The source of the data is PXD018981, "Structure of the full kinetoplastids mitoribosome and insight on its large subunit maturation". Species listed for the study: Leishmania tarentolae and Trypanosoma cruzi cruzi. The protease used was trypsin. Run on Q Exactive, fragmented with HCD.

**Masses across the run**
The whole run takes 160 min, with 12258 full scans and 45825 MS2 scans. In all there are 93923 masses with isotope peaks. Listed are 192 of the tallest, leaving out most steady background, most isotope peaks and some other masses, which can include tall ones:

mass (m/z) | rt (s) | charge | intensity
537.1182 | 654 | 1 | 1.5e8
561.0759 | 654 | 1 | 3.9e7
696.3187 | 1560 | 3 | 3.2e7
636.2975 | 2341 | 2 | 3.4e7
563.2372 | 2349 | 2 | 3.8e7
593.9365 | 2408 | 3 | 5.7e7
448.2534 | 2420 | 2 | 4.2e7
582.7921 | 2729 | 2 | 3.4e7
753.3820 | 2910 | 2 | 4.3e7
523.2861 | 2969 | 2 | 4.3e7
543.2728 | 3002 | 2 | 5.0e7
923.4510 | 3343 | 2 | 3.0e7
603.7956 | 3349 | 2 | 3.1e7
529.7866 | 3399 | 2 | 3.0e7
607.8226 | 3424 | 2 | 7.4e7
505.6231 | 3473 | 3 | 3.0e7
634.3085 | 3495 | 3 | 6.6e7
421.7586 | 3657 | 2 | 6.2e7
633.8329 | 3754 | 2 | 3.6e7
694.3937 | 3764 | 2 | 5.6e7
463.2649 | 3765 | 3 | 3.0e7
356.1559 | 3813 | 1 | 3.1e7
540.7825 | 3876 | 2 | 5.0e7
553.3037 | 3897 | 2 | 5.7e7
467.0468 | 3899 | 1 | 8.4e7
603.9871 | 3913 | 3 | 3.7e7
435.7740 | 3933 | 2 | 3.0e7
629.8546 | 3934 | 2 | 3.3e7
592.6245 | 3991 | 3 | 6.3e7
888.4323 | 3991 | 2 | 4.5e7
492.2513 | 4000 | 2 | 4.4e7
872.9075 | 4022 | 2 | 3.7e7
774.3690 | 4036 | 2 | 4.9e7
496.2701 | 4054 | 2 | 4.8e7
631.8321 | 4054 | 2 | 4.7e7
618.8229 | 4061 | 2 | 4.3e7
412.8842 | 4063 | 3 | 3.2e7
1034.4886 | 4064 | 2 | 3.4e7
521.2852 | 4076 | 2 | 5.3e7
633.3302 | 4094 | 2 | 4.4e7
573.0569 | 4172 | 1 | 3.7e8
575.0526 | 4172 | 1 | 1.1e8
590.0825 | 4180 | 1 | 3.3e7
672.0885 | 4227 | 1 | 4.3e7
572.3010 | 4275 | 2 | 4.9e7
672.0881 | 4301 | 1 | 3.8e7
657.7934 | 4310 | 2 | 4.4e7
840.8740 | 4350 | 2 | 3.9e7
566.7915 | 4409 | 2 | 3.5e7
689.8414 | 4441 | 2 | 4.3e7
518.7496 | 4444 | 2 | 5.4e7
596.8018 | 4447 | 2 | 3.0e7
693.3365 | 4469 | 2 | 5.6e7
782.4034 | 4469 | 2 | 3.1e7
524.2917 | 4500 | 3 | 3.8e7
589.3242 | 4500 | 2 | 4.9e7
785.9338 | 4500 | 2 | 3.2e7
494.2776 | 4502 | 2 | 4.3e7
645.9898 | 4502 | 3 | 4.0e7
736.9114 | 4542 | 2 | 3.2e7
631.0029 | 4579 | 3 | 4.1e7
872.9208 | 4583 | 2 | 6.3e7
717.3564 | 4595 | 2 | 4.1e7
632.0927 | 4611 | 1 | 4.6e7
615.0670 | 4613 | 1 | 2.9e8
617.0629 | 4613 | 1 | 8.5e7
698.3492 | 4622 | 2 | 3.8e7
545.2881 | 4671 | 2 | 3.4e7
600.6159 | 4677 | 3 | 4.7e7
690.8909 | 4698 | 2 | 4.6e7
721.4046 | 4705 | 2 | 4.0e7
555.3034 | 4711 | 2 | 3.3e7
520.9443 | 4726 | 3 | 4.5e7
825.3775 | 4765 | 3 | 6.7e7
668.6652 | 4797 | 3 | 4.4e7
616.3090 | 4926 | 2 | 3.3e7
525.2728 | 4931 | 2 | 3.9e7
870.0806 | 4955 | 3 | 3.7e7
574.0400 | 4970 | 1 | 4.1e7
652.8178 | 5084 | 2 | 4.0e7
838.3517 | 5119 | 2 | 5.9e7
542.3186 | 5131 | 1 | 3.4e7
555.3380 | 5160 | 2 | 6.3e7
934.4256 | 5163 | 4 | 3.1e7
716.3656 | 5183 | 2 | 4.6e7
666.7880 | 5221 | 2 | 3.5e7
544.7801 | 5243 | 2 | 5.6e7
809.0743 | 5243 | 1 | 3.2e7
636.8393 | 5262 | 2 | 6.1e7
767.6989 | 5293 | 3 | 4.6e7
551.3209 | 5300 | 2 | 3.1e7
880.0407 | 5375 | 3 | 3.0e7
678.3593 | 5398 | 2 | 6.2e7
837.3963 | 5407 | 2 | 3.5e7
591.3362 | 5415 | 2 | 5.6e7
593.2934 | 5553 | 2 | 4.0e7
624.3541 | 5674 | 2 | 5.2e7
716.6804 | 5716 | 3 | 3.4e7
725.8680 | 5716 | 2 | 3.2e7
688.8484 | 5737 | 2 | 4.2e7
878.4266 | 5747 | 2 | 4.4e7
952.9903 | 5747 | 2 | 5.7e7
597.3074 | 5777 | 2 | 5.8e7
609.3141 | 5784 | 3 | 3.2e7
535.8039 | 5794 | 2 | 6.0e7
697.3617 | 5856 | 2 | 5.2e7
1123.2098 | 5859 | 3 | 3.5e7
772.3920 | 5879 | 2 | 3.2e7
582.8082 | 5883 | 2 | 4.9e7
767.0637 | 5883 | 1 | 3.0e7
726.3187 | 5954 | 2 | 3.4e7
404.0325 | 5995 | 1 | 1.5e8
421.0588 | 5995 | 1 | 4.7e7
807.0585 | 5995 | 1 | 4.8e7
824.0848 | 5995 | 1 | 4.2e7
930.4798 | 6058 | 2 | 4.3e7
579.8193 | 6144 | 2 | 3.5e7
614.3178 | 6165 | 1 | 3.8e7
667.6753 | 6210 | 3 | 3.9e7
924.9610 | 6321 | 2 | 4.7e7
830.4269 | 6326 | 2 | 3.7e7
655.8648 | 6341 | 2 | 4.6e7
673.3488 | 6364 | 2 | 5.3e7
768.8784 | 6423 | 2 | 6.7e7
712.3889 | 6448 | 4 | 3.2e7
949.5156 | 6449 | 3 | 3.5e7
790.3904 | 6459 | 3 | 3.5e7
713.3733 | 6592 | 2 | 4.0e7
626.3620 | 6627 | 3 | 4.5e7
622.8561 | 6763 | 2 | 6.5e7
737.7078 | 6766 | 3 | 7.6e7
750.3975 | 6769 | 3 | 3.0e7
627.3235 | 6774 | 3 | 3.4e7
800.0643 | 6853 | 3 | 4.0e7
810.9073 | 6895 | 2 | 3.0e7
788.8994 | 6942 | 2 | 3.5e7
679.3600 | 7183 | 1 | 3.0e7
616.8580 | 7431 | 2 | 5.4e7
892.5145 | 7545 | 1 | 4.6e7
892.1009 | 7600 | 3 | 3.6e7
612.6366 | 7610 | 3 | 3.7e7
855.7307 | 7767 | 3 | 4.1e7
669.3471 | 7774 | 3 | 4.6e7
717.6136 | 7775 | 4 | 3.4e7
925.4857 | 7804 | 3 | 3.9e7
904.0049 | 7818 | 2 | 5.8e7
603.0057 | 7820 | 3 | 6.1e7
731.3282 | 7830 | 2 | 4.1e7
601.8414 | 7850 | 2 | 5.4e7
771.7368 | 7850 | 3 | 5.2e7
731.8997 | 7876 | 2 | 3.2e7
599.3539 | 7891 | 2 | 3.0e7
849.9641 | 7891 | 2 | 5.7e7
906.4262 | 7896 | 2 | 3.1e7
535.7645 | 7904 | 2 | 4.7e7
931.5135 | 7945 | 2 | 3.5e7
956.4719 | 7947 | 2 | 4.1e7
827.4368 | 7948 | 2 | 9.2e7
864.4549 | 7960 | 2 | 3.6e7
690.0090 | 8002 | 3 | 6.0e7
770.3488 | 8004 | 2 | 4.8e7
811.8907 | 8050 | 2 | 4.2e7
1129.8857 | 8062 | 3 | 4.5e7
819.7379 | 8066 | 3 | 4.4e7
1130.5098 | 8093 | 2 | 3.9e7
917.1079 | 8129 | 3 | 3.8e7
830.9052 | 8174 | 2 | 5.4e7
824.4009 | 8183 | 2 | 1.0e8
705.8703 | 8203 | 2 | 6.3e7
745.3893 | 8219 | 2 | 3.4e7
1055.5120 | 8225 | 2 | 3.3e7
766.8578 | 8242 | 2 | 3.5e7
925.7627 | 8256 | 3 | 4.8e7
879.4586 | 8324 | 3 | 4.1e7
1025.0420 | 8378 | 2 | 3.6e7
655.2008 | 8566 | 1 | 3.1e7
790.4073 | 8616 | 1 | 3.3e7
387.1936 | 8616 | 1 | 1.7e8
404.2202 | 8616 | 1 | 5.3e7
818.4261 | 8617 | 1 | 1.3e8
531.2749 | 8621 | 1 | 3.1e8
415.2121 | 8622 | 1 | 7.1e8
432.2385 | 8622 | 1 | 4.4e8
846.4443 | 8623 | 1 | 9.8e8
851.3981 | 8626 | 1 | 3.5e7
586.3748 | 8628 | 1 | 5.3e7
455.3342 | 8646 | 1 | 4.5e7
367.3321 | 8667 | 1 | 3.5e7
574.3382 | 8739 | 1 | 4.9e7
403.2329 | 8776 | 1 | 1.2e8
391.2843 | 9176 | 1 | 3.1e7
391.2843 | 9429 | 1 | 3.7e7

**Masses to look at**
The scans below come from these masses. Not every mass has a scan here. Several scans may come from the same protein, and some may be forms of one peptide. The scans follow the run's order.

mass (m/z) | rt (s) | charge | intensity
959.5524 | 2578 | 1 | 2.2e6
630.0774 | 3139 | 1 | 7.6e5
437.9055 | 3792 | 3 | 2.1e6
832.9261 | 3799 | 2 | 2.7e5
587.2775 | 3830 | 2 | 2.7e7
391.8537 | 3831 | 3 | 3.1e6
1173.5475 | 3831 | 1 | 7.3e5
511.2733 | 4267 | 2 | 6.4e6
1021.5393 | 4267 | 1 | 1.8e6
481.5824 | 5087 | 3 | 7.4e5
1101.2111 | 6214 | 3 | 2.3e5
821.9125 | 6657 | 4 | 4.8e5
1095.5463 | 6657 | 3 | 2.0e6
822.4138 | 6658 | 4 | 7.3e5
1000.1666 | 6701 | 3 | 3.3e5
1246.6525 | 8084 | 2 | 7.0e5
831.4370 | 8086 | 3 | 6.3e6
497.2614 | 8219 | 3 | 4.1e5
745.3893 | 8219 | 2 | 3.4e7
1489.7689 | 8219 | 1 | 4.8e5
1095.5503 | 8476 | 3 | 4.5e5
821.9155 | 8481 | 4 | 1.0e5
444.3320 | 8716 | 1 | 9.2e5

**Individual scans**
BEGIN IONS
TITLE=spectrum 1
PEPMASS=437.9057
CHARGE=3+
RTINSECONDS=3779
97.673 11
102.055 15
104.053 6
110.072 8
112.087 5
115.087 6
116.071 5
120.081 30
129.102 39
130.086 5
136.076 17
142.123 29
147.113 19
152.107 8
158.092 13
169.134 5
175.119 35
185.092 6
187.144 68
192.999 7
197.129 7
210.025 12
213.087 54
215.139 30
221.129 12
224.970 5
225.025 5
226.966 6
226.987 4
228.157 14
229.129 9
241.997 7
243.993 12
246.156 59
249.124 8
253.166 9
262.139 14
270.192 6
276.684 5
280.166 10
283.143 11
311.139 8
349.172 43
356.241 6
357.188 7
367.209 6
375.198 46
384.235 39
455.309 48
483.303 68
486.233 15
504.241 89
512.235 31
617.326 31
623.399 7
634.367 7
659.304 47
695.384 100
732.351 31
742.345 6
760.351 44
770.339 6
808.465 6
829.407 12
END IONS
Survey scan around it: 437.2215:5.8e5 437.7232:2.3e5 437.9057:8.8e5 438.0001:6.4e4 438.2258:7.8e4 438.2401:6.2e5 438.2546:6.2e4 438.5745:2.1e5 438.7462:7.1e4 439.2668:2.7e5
Top hit: LRNVPDIEEAR [0.99]
Protein: Uncharacterized protein (LtaPh_2710600, A0A640KKI3)
Peaks accounted for: 695.384 -> b6; 504.241 -> y4; 483.303 -> b4; 246.156 -> y2; 213.087 -> int PD; 455.309 -> a4; 375.198 -> y3; 384.235 -> b3; 175.119 -> y1; 617.326 -> y5; 732.351 -> y6; 102.055 -> immonium E; 486.233 -> y4-H2O; 158.092 -> y1-NH3; 829.407 -> y7; 229.129 -> y2-NH3; 253.166 -> b2-NH3; 197.129 -> int VP; 357.188 -> y3-H2O; 185.092 -> int PD-CO; 808.465 -> b7; 270.192 -> b2; 367.209 -> b3-NH3; 356.241 -> a3; 112.087 -> immonium R-NH3; 169.134 -> int VP-CO
Probable second peptide in the scan: ITFYSDK/2 at m/z 437.22, with 147.113 -> y1; 215.139 -> b2; 262.139 -> y2; 349.172 -> y3; 512.235 -> y4; 659.304 -> y5; 760.351 -> y6

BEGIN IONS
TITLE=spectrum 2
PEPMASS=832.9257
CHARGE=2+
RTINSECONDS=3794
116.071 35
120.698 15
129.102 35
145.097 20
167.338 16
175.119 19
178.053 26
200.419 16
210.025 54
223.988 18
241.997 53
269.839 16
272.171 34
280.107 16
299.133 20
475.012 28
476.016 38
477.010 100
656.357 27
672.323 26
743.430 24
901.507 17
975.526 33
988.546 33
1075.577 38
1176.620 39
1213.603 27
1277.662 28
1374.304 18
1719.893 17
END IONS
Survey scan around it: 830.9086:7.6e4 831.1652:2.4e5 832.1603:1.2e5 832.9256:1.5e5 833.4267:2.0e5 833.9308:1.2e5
Top hit: ATGSATTSSSAAVSTLPR [0.90]
Protein: Uncharacterized protein (LtaPh_2710600, A0A640KKI3)
Peaks accounted for: 1176.620 -> y12; 1075.577 -> y11; 272.171 -> y2; 988.546 -> y10; 1277.662 -> y13; 743.430 -> y7; 299.133 -> b4-H2O; 145.097 -> a2; 175.119 -> y1; 901.507 -> y9

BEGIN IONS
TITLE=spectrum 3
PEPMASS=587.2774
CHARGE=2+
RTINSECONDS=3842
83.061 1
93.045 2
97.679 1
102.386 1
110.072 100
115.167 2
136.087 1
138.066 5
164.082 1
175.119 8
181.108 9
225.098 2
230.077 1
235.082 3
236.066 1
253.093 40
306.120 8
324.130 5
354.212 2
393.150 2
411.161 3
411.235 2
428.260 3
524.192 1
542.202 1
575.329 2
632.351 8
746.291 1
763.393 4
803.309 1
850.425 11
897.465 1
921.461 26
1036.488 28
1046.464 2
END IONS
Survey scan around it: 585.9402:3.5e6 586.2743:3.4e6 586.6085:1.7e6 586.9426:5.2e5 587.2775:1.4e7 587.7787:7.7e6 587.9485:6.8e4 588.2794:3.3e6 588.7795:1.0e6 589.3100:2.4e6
Top hit: HDASMGFGPVR [0.99]
Protein: Uncharacterized protein (LtaPh_2710600, A0A640KKI3)
Peaks accounted for: 110.072 -> immonium H; 253.093 -> b2; 1036.488 -> y10; 921.461 -> y9; 850.425 -> y8; 306.120 -> b3-H2O; 175.119 -> y1; 632.351 -> y6; 324.130 -> b3; 763.393 -> y7; 428.260 -> y4; 235.082 -> b2-H2O; 411.161 -> b4; 393.150 -> b4-H2O; 411.235 -> y4-NH3; 575.329 -> y5; 354.212 -> y3-NH3; 225.098 -> a2; 542.202 -> b5; 524.192 -> b5-H2O; 803.309 -> b8; 746.291 -> b7

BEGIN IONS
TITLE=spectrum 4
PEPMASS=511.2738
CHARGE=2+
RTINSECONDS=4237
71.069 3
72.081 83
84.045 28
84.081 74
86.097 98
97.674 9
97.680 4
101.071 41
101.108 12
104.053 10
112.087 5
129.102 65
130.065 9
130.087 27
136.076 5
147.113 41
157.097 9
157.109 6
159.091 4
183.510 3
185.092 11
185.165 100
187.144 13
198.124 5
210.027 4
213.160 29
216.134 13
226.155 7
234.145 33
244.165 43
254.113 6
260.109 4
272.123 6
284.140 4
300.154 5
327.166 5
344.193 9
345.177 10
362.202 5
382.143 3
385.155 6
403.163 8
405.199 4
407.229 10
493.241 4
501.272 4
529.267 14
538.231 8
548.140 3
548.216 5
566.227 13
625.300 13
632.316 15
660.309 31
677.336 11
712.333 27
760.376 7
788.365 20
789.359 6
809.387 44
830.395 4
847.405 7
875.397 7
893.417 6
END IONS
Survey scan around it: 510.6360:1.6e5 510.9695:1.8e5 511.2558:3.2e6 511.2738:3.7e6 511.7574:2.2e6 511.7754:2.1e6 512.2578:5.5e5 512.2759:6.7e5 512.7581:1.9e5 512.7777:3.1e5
Top hit: VLPSSMYPK [0.99]
Protein: Uncharacterized protein (LtaPh_2710600, A0A640KKI3)
Peaks accounted for: 185.165 -> a2; 86.097 -> immonium L/I; 72.081 -> immonium V; 84.081 -> immonium K-NH3; 129.102 -> y1-H2O; 809.387 -> y7; 244.165 -> y2; 147.113 -> y1; 213.160 -> b2; 130.087 -> y1-NH3; 712.333 -> y6; 566.227 -> int PSSMY; 625.300 -> y5; 101.108 -> immonium K; 185.092 -> int PS; 104.053 -> immonium M; 407.229 -> y3; 157.097 -> int PS-CO; 403.163 -> int PSSM; 226.155 -> y2-H2O; 760.376 -> b7-H2O; 272.123 -> int PSS; 254.113 -> int PSS-H2O; 136.076 -> immonium Y; 405.199 -> y7^2; 382.143 -> int SMY
Probable second peptide in the scan: RWWMQSK/2 at m/z 511.26, with 234.145 -> y2; 362.202 -> y3; 493.241 -> y4; 529.267 -> b3; 660.309 -> b4; 788.365 -> b5; 875.397 -> b6

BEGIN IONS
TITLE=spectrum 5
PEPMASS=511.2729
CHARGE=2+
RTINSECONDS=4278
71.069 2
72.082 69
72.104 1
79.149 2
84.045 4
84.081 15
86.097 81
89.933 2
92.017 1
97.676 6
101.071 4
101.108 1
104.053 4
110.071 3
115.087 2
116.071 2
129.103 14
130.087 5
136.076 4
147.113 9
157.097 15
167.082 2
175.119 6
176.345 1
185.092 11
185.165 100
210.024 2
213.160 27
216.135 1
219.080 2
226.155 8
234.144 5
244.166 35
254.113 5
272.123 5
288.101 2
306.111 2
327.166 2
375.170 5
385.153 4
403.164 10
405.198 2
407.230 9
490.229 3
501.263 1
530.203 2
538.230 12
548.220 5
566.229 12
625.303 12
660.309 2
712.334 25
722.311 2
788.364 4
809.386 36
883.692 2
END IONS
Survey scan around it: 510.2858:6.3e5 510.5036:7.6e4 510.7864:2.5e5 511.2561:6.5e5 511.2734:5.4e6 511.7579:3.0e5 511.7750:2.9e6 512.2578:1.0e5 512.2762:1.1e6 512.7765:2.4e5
The same precursor as scan 4. Recurring here: that scan's b2, y1, y2, y3, y5, y6, y7 and y7^2.
Top hit: VLPSSMYPK [0.99]
Protein: Uncharacterized protein (LtaPh_2710600, A0A640KKI3)
Peaks accounted for: 185.165 -> a2; 86.097 -> immonium L/I; 72.082 -> immonium V; 809.386 -> y7; 244.166 -> y2; 213.160 -> b2; 712.334 -> y6; 84.081 -> immonium K-NH3; 157.097 -> int PS-CO; 129.103 -> y1-H2O; 566.229 -> int PSSMY; 625.303 -> y5; 185.092 -> int PS; 403.164 -> int PSSM; 147.113 -> y1; 407.230 -> y3; 226.155 -> y2-H2O; 272.123 -> int PSS; 254.113 -> int PSS-H2O; 130.087 -> y1-NH3; 136.076 -> immonium Y; 104.053 -> immonium M; 405.198 -> y7^2; 306.111 -> int SSM; 288.101 -> int SSM-H2O; 219.080 -> int SM; 167.082 -> int PS-H2O; 101.108 -> immonium K

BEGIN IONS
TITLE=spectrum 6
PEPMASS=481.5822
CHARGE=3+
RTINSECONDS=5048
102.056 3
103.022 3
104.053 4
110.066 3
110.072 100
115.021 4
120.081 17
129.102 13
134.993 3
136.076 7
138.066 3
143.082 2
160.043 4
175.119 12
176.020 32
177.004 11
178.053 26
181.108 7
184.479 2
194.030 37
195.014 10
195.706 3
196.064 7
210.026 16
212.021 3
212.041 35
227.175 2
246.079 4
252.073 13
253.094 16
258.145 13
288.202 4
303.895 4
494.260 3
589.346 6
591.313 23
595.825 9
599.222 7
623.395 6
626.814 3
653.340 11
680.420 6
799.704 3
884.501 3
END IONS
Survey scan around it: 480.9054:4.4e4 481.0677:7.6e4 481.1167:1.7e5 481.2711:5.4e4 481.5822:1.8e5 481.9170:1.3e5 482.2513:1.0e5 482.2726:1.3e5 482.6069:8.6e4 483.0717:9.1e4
Top hit: HDASMGFGPVRLR [0.90]
Protein: Uncharacterized protein (LtaPh_2710600, A0A640KKI3)
Peaks accounted for: 110.072 -> immonium H; 120.081 -> immonium F; 253.094 -> b2; 175.119 -> y1; 653.340 -> y12^2; 595.825 -> y11^2; 599.222 -> b6; 680.420 -> y6-NH3; 623.395 -> y5-NH3; 104.053 -> immonium M; 288.202 -> y2; 884.501 -> y8-NH3

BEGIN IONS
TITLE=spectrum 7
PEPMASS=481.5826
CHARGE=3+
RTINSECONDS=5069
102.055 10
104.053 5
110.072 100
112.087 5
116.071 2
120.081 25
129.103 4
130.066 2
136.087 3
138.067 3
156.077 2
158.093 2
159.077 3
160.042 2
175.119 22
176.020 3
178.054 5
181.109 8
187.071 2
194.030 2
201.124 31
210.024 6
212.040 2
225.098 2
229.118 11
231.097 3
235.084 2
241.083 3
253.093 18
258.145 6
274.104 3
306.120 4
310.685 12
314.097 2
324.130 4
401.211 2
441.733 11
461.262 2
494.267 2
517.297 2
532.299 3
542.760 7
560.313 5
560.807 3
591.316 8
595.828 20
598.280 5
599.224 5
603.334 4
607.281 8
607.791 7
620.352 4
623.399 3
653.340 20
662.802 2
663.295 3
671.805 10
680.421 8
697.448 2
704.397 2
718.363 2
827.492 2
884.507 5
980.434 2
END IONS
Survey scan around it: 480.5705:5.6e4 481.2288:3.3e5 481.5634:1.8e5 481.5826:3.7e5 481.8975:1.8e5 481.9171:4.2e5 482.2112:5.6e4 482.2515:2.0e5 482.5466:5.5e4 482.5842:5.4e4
Same precursor as scan 6 and at about the same time. The peaks in common include scan 6's b2, b6, y1, y11^2 and y12^2.
Top hit: HDASMGFGPVRLR [0.99]
Protein: Uncharacterized protein (LtaPh_2710600, A0A640KKI3)
Peaks accounted for: 110.072 -> immonium H; 120.081 -> immonium F; 175.119 -> y1; 595.828 -> y11^2; 653.340 -> y12^2; 253.093 -> b2; 680.421 -> y6-NH3; 599.224 -> b6; 112.087 -> immonium R-NH3; 104.053 -> immonium M; 560.313 -> y10^2; 884.507 -> y8-NH3; 306.120 -> b3-H2O; 324.130 -> b3; 274.104 -> int DAS; 623.399 -> y5-NH3; 159.077 -> int AS; 697.448 -> y6; 827.492 -> y7-NH3; 187.071 -> int DA; 235.084 -> b2-H2O; 158.093 -> y1-NH3; 225.098 -> a2

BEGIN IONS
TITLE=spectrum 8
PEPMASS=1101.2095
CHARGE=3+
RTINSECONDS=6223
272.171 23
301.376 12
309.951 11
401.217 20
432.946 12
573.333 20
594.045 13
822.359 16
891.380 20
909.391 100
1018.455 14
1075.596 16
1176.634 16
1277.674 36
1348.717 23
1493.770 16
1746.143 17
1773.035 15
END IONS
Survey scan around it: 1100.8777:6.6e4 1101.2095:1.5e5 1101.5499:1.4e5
Top hit: M(+15.99)RFDNAASPPPPPLEATGSATTSSSAAVSTLPR picked at isotope +1 [0.60]
Protein: Uncharacterized protein (LtaPh_2710600, A0A640KKI3), if the peptide is right
Peaks accounted for: 909.391 -> b8; 1277.674 -> y13; 272.171 -> y2; 1348.717 -> y14; 891.380 -> b8-H2O; 573.333 -> y5; 1176.634 -> y12; 822.359 -> b7

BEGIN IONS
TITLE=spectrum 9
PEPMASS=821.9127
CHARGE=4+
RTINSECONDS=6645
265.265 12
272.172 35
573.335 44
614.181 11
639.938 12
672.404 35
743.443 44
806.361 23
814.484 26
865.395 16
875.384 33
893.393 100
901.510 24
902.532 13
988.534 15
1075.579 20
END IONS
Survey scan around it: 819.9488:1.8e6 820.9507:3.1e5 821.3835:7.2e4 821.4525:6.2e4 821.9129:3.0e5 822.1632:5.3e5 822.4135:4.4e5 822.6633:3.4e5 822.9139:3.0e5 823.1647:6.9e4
Compared with scan 2, the neutral mass is about 1619.78 Da heavier. Shared peaks include that scan's y2, y7, y9, y10 and y11.
Top hit: MRFDNAASPPPPPLEATGSATTSSSAAVSTLPR [0.90]
Protein: Uncharacterized protein (LtaPh_2710600, A0A640KKI3)
Peaks accounted for: 893.393 -> b8; 573.335 -> y5; 743.443 -> y7; 672.404 -> y6; 272.172 -> y2; 875.384 -> b8-H2O; 814.484 -> y8; 901.510 -> y9; 806.361 -> b7; 1075.579 -> y11; 865.395 -> a8; 988.534 -> y10

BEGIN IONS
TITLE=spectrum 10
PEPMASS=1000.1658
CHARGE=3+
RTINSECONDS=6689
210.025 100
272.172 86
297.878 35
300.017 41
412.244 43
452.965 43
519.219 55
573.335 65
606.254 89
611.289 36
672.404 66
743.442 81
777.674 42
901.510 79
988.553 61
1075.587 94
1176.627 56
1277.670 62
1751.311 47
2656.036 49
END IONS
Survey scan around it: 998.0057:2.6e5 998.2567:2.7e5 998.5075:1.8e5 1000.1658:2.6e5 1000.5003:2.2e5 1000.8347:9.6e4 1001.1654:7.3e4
Top hit: FDNAASPPPPPLEATGSATTSSSAAVSTLPR picked at isotope +1 [0.90]
Protein: Uncharacterized protein (LtaPh_2710600, A0A640KKI3)
Peaks accounted for: 606.254 -> b6; 272.172 -> y2; 743.442 -> y7; 901.510 -> y9; 672.404 -> y6; 573.335 -> y5; 1277.670 -> y13; 1176.627 -> y12; 519.219 -> b5

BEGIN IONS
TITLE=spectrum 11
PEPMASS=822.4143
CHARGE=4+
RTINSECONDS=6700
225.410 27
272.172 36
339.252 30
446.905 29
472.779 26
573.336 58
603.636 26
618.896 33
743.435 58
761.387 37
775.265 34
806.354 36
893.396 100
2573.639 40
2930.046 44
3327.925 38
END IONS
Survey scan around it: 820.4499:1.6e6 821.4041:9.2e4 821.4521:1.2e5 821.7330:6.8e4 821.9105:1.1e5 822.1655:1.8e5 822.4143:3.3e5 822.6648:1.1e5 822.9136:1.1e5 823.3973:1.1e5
Top hit: MRFDNAASPPPPPLEATGSATTSSSAAVSTLPR picked at isotope +2 [0.60]
Protein: Uncharacterized protein (LtaPh_2710600, A0A640KKI3), if the peptide is right
Peaks accounted for: 893.396 -> b8; 743.435 -> y7; 573.336 -> y5; 272.172 -> y2; 806.354 -> b7

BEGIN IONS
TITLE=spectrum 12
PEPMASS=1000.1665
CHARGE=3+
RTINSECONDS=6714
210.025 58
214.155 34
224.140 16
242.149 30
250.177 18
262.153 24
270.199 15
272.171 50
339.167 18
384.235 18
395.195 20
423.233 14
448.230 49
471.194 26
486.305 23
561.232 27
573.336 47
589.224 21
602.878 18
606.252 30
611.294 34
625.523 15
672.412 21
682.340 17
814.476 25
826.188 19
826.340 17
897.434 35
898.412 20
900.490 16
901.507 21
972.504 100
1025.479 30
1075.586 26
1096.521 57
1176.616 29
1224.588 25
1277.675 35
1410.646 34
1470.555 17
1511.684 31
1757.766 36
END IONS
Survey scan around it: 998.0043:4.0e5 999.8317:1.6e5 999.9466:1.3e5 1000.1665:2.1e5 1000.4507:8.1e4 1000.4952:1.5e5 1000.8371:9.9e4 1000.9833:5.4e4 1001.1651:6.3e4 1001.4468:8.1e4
Top hit: FDNAASPPPPPLEATGSATTSSSAAVSTLPR picked at isotope +1 [0.90]
Protein: Uncharacterized protein (LtaPh_2710600, A0A640KKI3)
Peaks accounted for: 272.171 -> y2; 573.336 -> y5; 897.434 -> y19^2; 1277.675 -> y13; 242.149 -> int AAV; 606.252 -> b6; 1176.616 -> y12; 1075.586 -> y11; 814.476 -> y8; 486.305 -> y4; 672.412 -> y6; 901.507 -> y9; 589.224 -> b6-NH3

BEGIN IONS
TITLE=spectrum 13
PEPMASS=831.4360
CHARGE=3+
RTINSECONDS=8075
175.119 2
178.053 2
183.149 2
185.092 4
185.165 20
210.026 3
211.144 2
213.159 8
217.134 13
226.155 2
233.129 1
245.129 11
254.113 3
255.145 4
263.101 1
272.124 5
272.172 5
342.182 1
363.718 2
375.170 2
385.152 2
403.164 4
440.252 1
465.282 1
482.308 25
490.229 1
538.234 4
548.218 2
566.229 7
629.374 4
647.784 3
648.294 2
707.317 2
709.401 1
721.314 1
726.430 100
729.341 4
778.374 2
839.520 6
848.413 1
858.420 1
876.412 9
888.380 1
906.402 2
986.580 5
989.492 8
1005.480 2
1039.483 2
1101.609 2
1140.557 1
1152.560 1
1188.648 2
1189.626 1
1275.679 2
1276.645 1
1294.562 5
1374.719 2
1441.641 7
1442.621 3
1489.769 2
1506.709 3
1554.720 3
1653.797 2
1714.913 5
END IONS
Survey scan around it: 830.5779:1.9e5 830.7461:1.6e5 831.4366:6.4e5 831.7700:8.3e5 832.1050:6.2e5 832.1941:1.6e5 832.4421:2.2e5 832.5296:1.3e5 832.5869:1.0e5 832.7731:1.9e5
Against scan 4, this peptide measures about 1470.75 Da heavier. Recurring here: that scan's b2. Shifted by that mass, divided by the ion's charge: that scan's y2 to 1714.913 (y15 here), y7^2 to 1140.557 (y20^2 here).
Top hit: VLPSSMYPKDVSSDFIPFPLPR [0.99]
Protein: Uncharacterized protein (LtaPh_2710600, A0A640KKI3)
Peaks accounted for: 726.430 -> y6; 482.308 -> y4; 185.165 -> a2; 217.134 -> int PF-CO; 245.129 -> int PF; 213.159 -> b2; 566.229 -> int PSSMY; 839.520 -> y7; 272.172 -> y2; 1714.913 -> y15; 272.124 -> int PSS; 986.580 -> y8; 403.164 -> int PSSM; 629.374 -> y5; 255.145 -> y2-NH3; 185.092 -> int PS; 254.113 -> int PSS-H2O; 1506.709 -> b14; 363.718 -> y6^2; 1275.679 -> y11; 175.119 -> y1; 226.155 -> int PK; 1188.648 -> y10; 1101.609 -> y9; 1489.769 -> y13; 1653.797 -> b15; 183.149 -> int LP-CO; 778.374 -> b7; 211.144 -> int LP; 440.252 -> int PKDV; 709.401 -> y6-NH3; 1140.557 -> y20^2; 465.282 -> y4-NH3; 263.101 -> int DF; 342.182 -> int PFP

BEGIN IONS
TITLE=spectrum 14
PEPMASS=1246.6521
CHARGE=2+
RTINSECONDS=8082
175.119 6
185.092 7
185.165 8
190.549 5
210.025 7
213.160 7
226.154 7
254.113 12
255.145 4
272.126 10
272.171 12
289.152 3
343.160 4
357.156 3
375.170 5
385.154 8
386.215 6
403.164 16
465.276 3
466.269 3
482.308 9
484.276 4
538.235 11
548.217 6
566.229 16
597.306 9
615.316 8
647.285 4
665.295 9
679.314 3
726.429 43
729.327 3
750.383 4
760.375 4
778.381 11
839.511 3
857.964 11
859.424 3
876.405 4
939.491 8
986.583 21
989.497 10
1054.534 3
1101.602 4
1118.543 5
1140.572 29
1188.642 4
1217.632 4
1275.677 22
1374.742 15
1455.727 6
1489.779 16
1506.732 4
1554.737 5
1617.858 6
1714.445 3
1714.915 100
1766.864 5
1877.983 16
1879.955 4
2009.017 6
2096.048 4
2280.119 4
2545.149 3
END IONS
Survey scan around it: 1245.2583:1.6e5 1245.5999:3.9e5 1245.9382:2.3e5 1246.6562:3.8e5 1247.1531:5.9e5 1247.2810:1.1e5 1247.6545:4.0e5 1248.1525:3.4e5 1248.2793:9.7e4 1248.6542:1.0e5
Same neutral mass as scan 13, at another charge and at about the same time. Recurring here: scan 13's y7, y8, y9, y10, y11, y13, y15 and y20^2.
Top hit: VLPSSMYPKDVSSDFIPFPLPR [0.99]
Protein: Uncharacterized protein (LtaPh_2710600, A0A640KKI3)
Peaks accounted for: 1714.915 -> y15; 726.429 -> y6; 1140.572 -> y20^2; 1275.677 -> y11; 986.583 -> y8; 403.164 -> int PSSM; 1877.983 -> y16; 566.229 -> int PSSMY; 1489.779 -> y13; 1374.742 -> y12; 272.171 -> y2; 254.113 -> int PSS-H2O; 778.381 -> b7; 857.964 -> y15^2; 272.126 -> int PSS; 597.306 -> b6-H2O; 482.308 -> y4; 615.316 -> b6; 185.165 -> a2; 939.491 -> y16^2; 185.092 -> int PS; 213.160 -> b2; 226.154 -> int PK; 2009.017 -> y17; 175.119 -> y1; 1617.858 -> y14; 1118.543 -> b10; 1766.864 -> b16; 484.276 -> b5; 255.145 -> y2-NH3; 1217.632 -> b11; 1101.602 -> y9; 1188.642 -> y10; 2280.119 -> y20; 2096.048 -> y18; 750.383 -> a7; 760.375 -> b7-H2O; 839.511 -> y7; 466.269 -> b5-H2O

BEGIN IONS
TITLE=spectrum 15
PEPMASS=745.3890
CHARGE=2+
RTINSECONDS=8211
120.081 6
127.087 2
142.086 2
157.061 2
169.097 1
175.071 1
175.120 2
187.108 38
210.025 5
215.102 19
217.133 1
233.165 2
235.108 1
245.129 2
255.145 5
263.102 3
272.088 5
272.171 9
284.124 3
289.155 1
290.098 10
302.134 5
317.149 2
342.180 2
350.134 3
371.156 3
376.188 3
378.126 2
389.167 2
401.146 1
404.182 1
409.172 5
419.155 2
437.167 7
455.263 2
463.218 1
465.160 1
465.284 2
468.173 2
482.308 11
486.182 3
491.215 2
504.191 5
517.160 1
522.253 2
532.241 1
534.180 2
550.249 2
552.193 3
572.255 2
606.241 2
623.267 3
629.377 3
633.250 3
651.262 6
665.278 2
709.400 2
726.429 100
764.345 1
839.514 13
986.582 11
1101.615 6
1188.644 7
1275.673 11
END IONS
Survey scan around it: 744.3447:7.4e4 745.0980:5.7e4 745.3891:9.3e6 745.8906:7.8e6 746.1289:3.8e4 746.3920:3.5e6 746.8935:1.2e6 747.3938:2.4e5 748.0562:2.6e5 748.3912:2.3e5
Compared with scan 13, the neutral mass is about 1002.52 Da lighter. Shared peaks include scan 13's y4, y5, y6, y7, y8, y9, y10 and y11. Moved by the same mass: scan 13's b14 to 504.191 (b5 here), b15 to 651.262 (b6 here).
Top hit: DVSSDFIPFPLPR [0.99]
Protein: Uncharacterized protein (LtaPh_2710600, A0A640KKI3)
Peaks accounted for: 726.429 -> y6; 187.108 -> a2; 215.102 -> b2; 839.514 -> y7; 986.582 -> y8; 482.308 -> y4; 1275.673 -> y11; 290.098 -> int SSD; 272.171 -> y2; 437.167 -> int SSDF; 1188.644 -> y10; 120.081 -> immonium F; 1101.615 -> y9; 651.262 -> b6; 272.088 -> int SSD-H2O; 302.134 -> b3; 504.191 -> b5; 255.145 -> y2-NH3; 486.182 -> b5-H2O; 284.124 -> b3-H2O; 350.134 -> int SDF; 629.377 -> y5; 263.102 -> int DF; 623.267 -> a6; 371.156 -> b4-H2O; 376.188 -> int DFI; 633.250 -> b6-H2O; 465.284 -> y4-NH3; 389.167 -> b4; 157.061 -> int SS-H2O; 455.263 -> int IPFP; 245.129 -> int PF; 709.400 -> y6-NH3; 342.180 -> int PFP; 175.120 -> y1; 764.345 -> b7; 235.108 -> int DF-CO; 217.133 -> int PF-CO; 463.218 -> int SDFI; 175.071 -> int SS

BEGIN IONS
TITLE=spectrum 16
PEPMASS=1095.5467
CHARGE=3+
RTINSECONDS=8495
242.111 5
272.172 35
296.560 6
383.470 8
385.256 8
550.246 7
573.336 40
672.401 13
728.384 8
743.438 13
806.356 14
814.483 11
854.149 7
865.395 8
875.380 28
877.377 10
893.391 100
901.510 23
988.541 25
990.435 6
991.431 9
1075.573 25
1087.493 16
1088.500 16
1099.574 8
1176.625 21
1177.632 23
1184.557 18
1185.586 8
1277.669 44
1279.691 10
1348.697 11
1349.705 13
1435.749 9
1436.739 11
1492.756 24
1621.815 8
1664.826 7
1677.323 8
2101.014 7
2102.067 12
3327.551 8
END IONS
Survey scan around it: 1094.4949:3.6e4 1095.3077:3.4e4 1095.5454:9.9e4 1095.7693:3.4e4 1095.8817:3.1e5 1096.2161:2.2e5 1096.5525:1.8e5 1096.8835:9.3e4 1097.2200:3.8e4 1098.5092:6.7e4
Same neutral mass as scan 9, in a different charge state, but 31 min later. The peaks in common include that scan's y2, y5, y6, y7, y8, y9, y10 and y11.
Top hit: MRFDNAASPPPPPLEATGSATTSSSAAVSTLPR [0.99]
Protein: Uncharacterized protein (LtaPh_2710600, A0A640KKI3)
Peaks accounted for: 893.391 -> b8; 1277.669 -> y13; 573.336 -> y5; 272.172 -> y2; 875.380 -> b8-H2O; 1075.573 -> y11; 988.541 -> y10; 1492.756 -> y16; 901.510 -> y9; 1177.632 -> y12+i; 1176.625 -> y12; 1184.557 -> b11; 1088.500 -> b10+i; 1087.493 -> b10; 806.356 -> b7; 743.438 -> y7; 672.401 -> y6; 1349.705 -> y14+i; 814.483 -> y8; 1348.697 -> y14; 1435.749 -> y15; 385.256 -> y3; 1099.574 -> y23^2; 865.395 -> a8; 1664.826 -> y18; 550.246 -> b4; 990.435 -> b9

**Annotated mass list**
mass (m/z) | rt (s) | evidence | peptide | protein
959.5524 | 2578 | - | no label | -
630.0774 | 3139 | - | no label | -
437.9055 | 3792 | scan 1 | LRNVPDIEEAR | Uncharacterized protein (A0A640KKI3)
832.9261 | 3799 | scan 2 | ATGSATTSSSAAVSTLPR | Uncharacterized protein (A0A640KKI3)
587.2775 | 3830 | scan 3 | HDASMGFGPVR | Uncharacterized protein (A0A640KKI3)
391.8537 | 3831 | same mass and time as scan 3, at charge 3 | HDASMGFGPVR | Uncharacterized protein (A0A640KKI3)
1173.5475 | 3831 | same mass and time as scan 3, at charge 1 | HDASMGFGPVR | Uncharacterized protein (A0A640KKI3)
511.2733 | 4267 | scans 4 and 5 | VLPSSMYPK | Uncharacterized protein (A0A640KKI3)
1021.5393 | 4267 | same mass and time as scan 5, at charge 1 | VLPSSMYPK | Uncharacterized protein (A0A640KKI3)
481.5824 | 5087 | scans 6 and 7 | HDASMGFGPVRLR | Uncharacterized protein (A0A640KKI3)
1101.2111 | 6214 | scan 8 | M(+15.99)RFDNAASPPPPPLEATGSATTSSSAAVSTLPR picked at isotope +1 (uncertain) | Uncharacterized protein (A0A640KKI3), if the peptide is right
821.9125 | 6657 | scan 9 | MRFDNAASPPPPPLEATGSATTSSSAAVSTLPR | Uncharacterized protein (A0A640KKI3)
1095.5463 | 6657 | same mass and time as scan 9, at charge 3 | MRFDNAASPPPPPLEATGSATTSSSAAVSTLPR | Uncharacterized protein (A0A640KKI3)
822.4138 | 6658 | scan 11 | MRFDNAASPPPPPLEATGSATTSSSAAVSTLPR picked at isotope +2 (uncertain) | Uncharacterized protein (A0A640KKI3), if the peptide is right
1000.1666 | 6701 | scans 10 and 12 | FDNAASPPPPPLEATGSATTSSSAAVSTLPR picked at isotope +1 | Uncharacterized protein (A0A640KKI3)
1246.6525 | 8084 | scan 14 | VLPSSMYPKDVSSDFIPFPLPR | Uncharacterized protein (A0A640KKI3)
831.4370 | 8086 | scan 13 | VLPSSMYPKDVSSDFIPFPLPR | Uncharacterized protein (A0A640KKI3)
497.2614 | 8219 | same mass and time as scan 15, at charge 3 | DVSSDFIPFPLPR | Uncharacterized protein (A0A640KKI3)
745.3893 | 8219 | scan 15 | DVSSDFIPFPLPR | Uncharacterized protein (A0A640KKI3)
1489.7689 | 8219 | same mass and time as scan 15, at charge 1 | DVSSDFIPFPLPR | Uncharacterized protein (A0A640KKI3)
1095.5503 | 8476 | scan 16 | MRFDNAASPPPPPLEATGSATTSSSAAVSTLPR | Uncharacterized protein (A0A640KKI3)
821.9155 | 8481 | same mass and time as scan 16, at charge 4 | MRFDNAASPPPPPLEATGSATTSSSAAVSTLPR | Uncharacterized protein (A0A640KKI3)
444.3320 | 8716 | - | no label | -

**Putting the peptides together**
- Scans 1, 2, 3, 4, 5, 6, 7, 9, 10, 12, 13, 14, 15 and 16: 9 peptides of Uncharacterized protein (LtaPh_2710600, A0A640KKI3). These scans cover residues 104-136 and 141-184 of its 996 residues. Scans 8 and 11 may belong here too.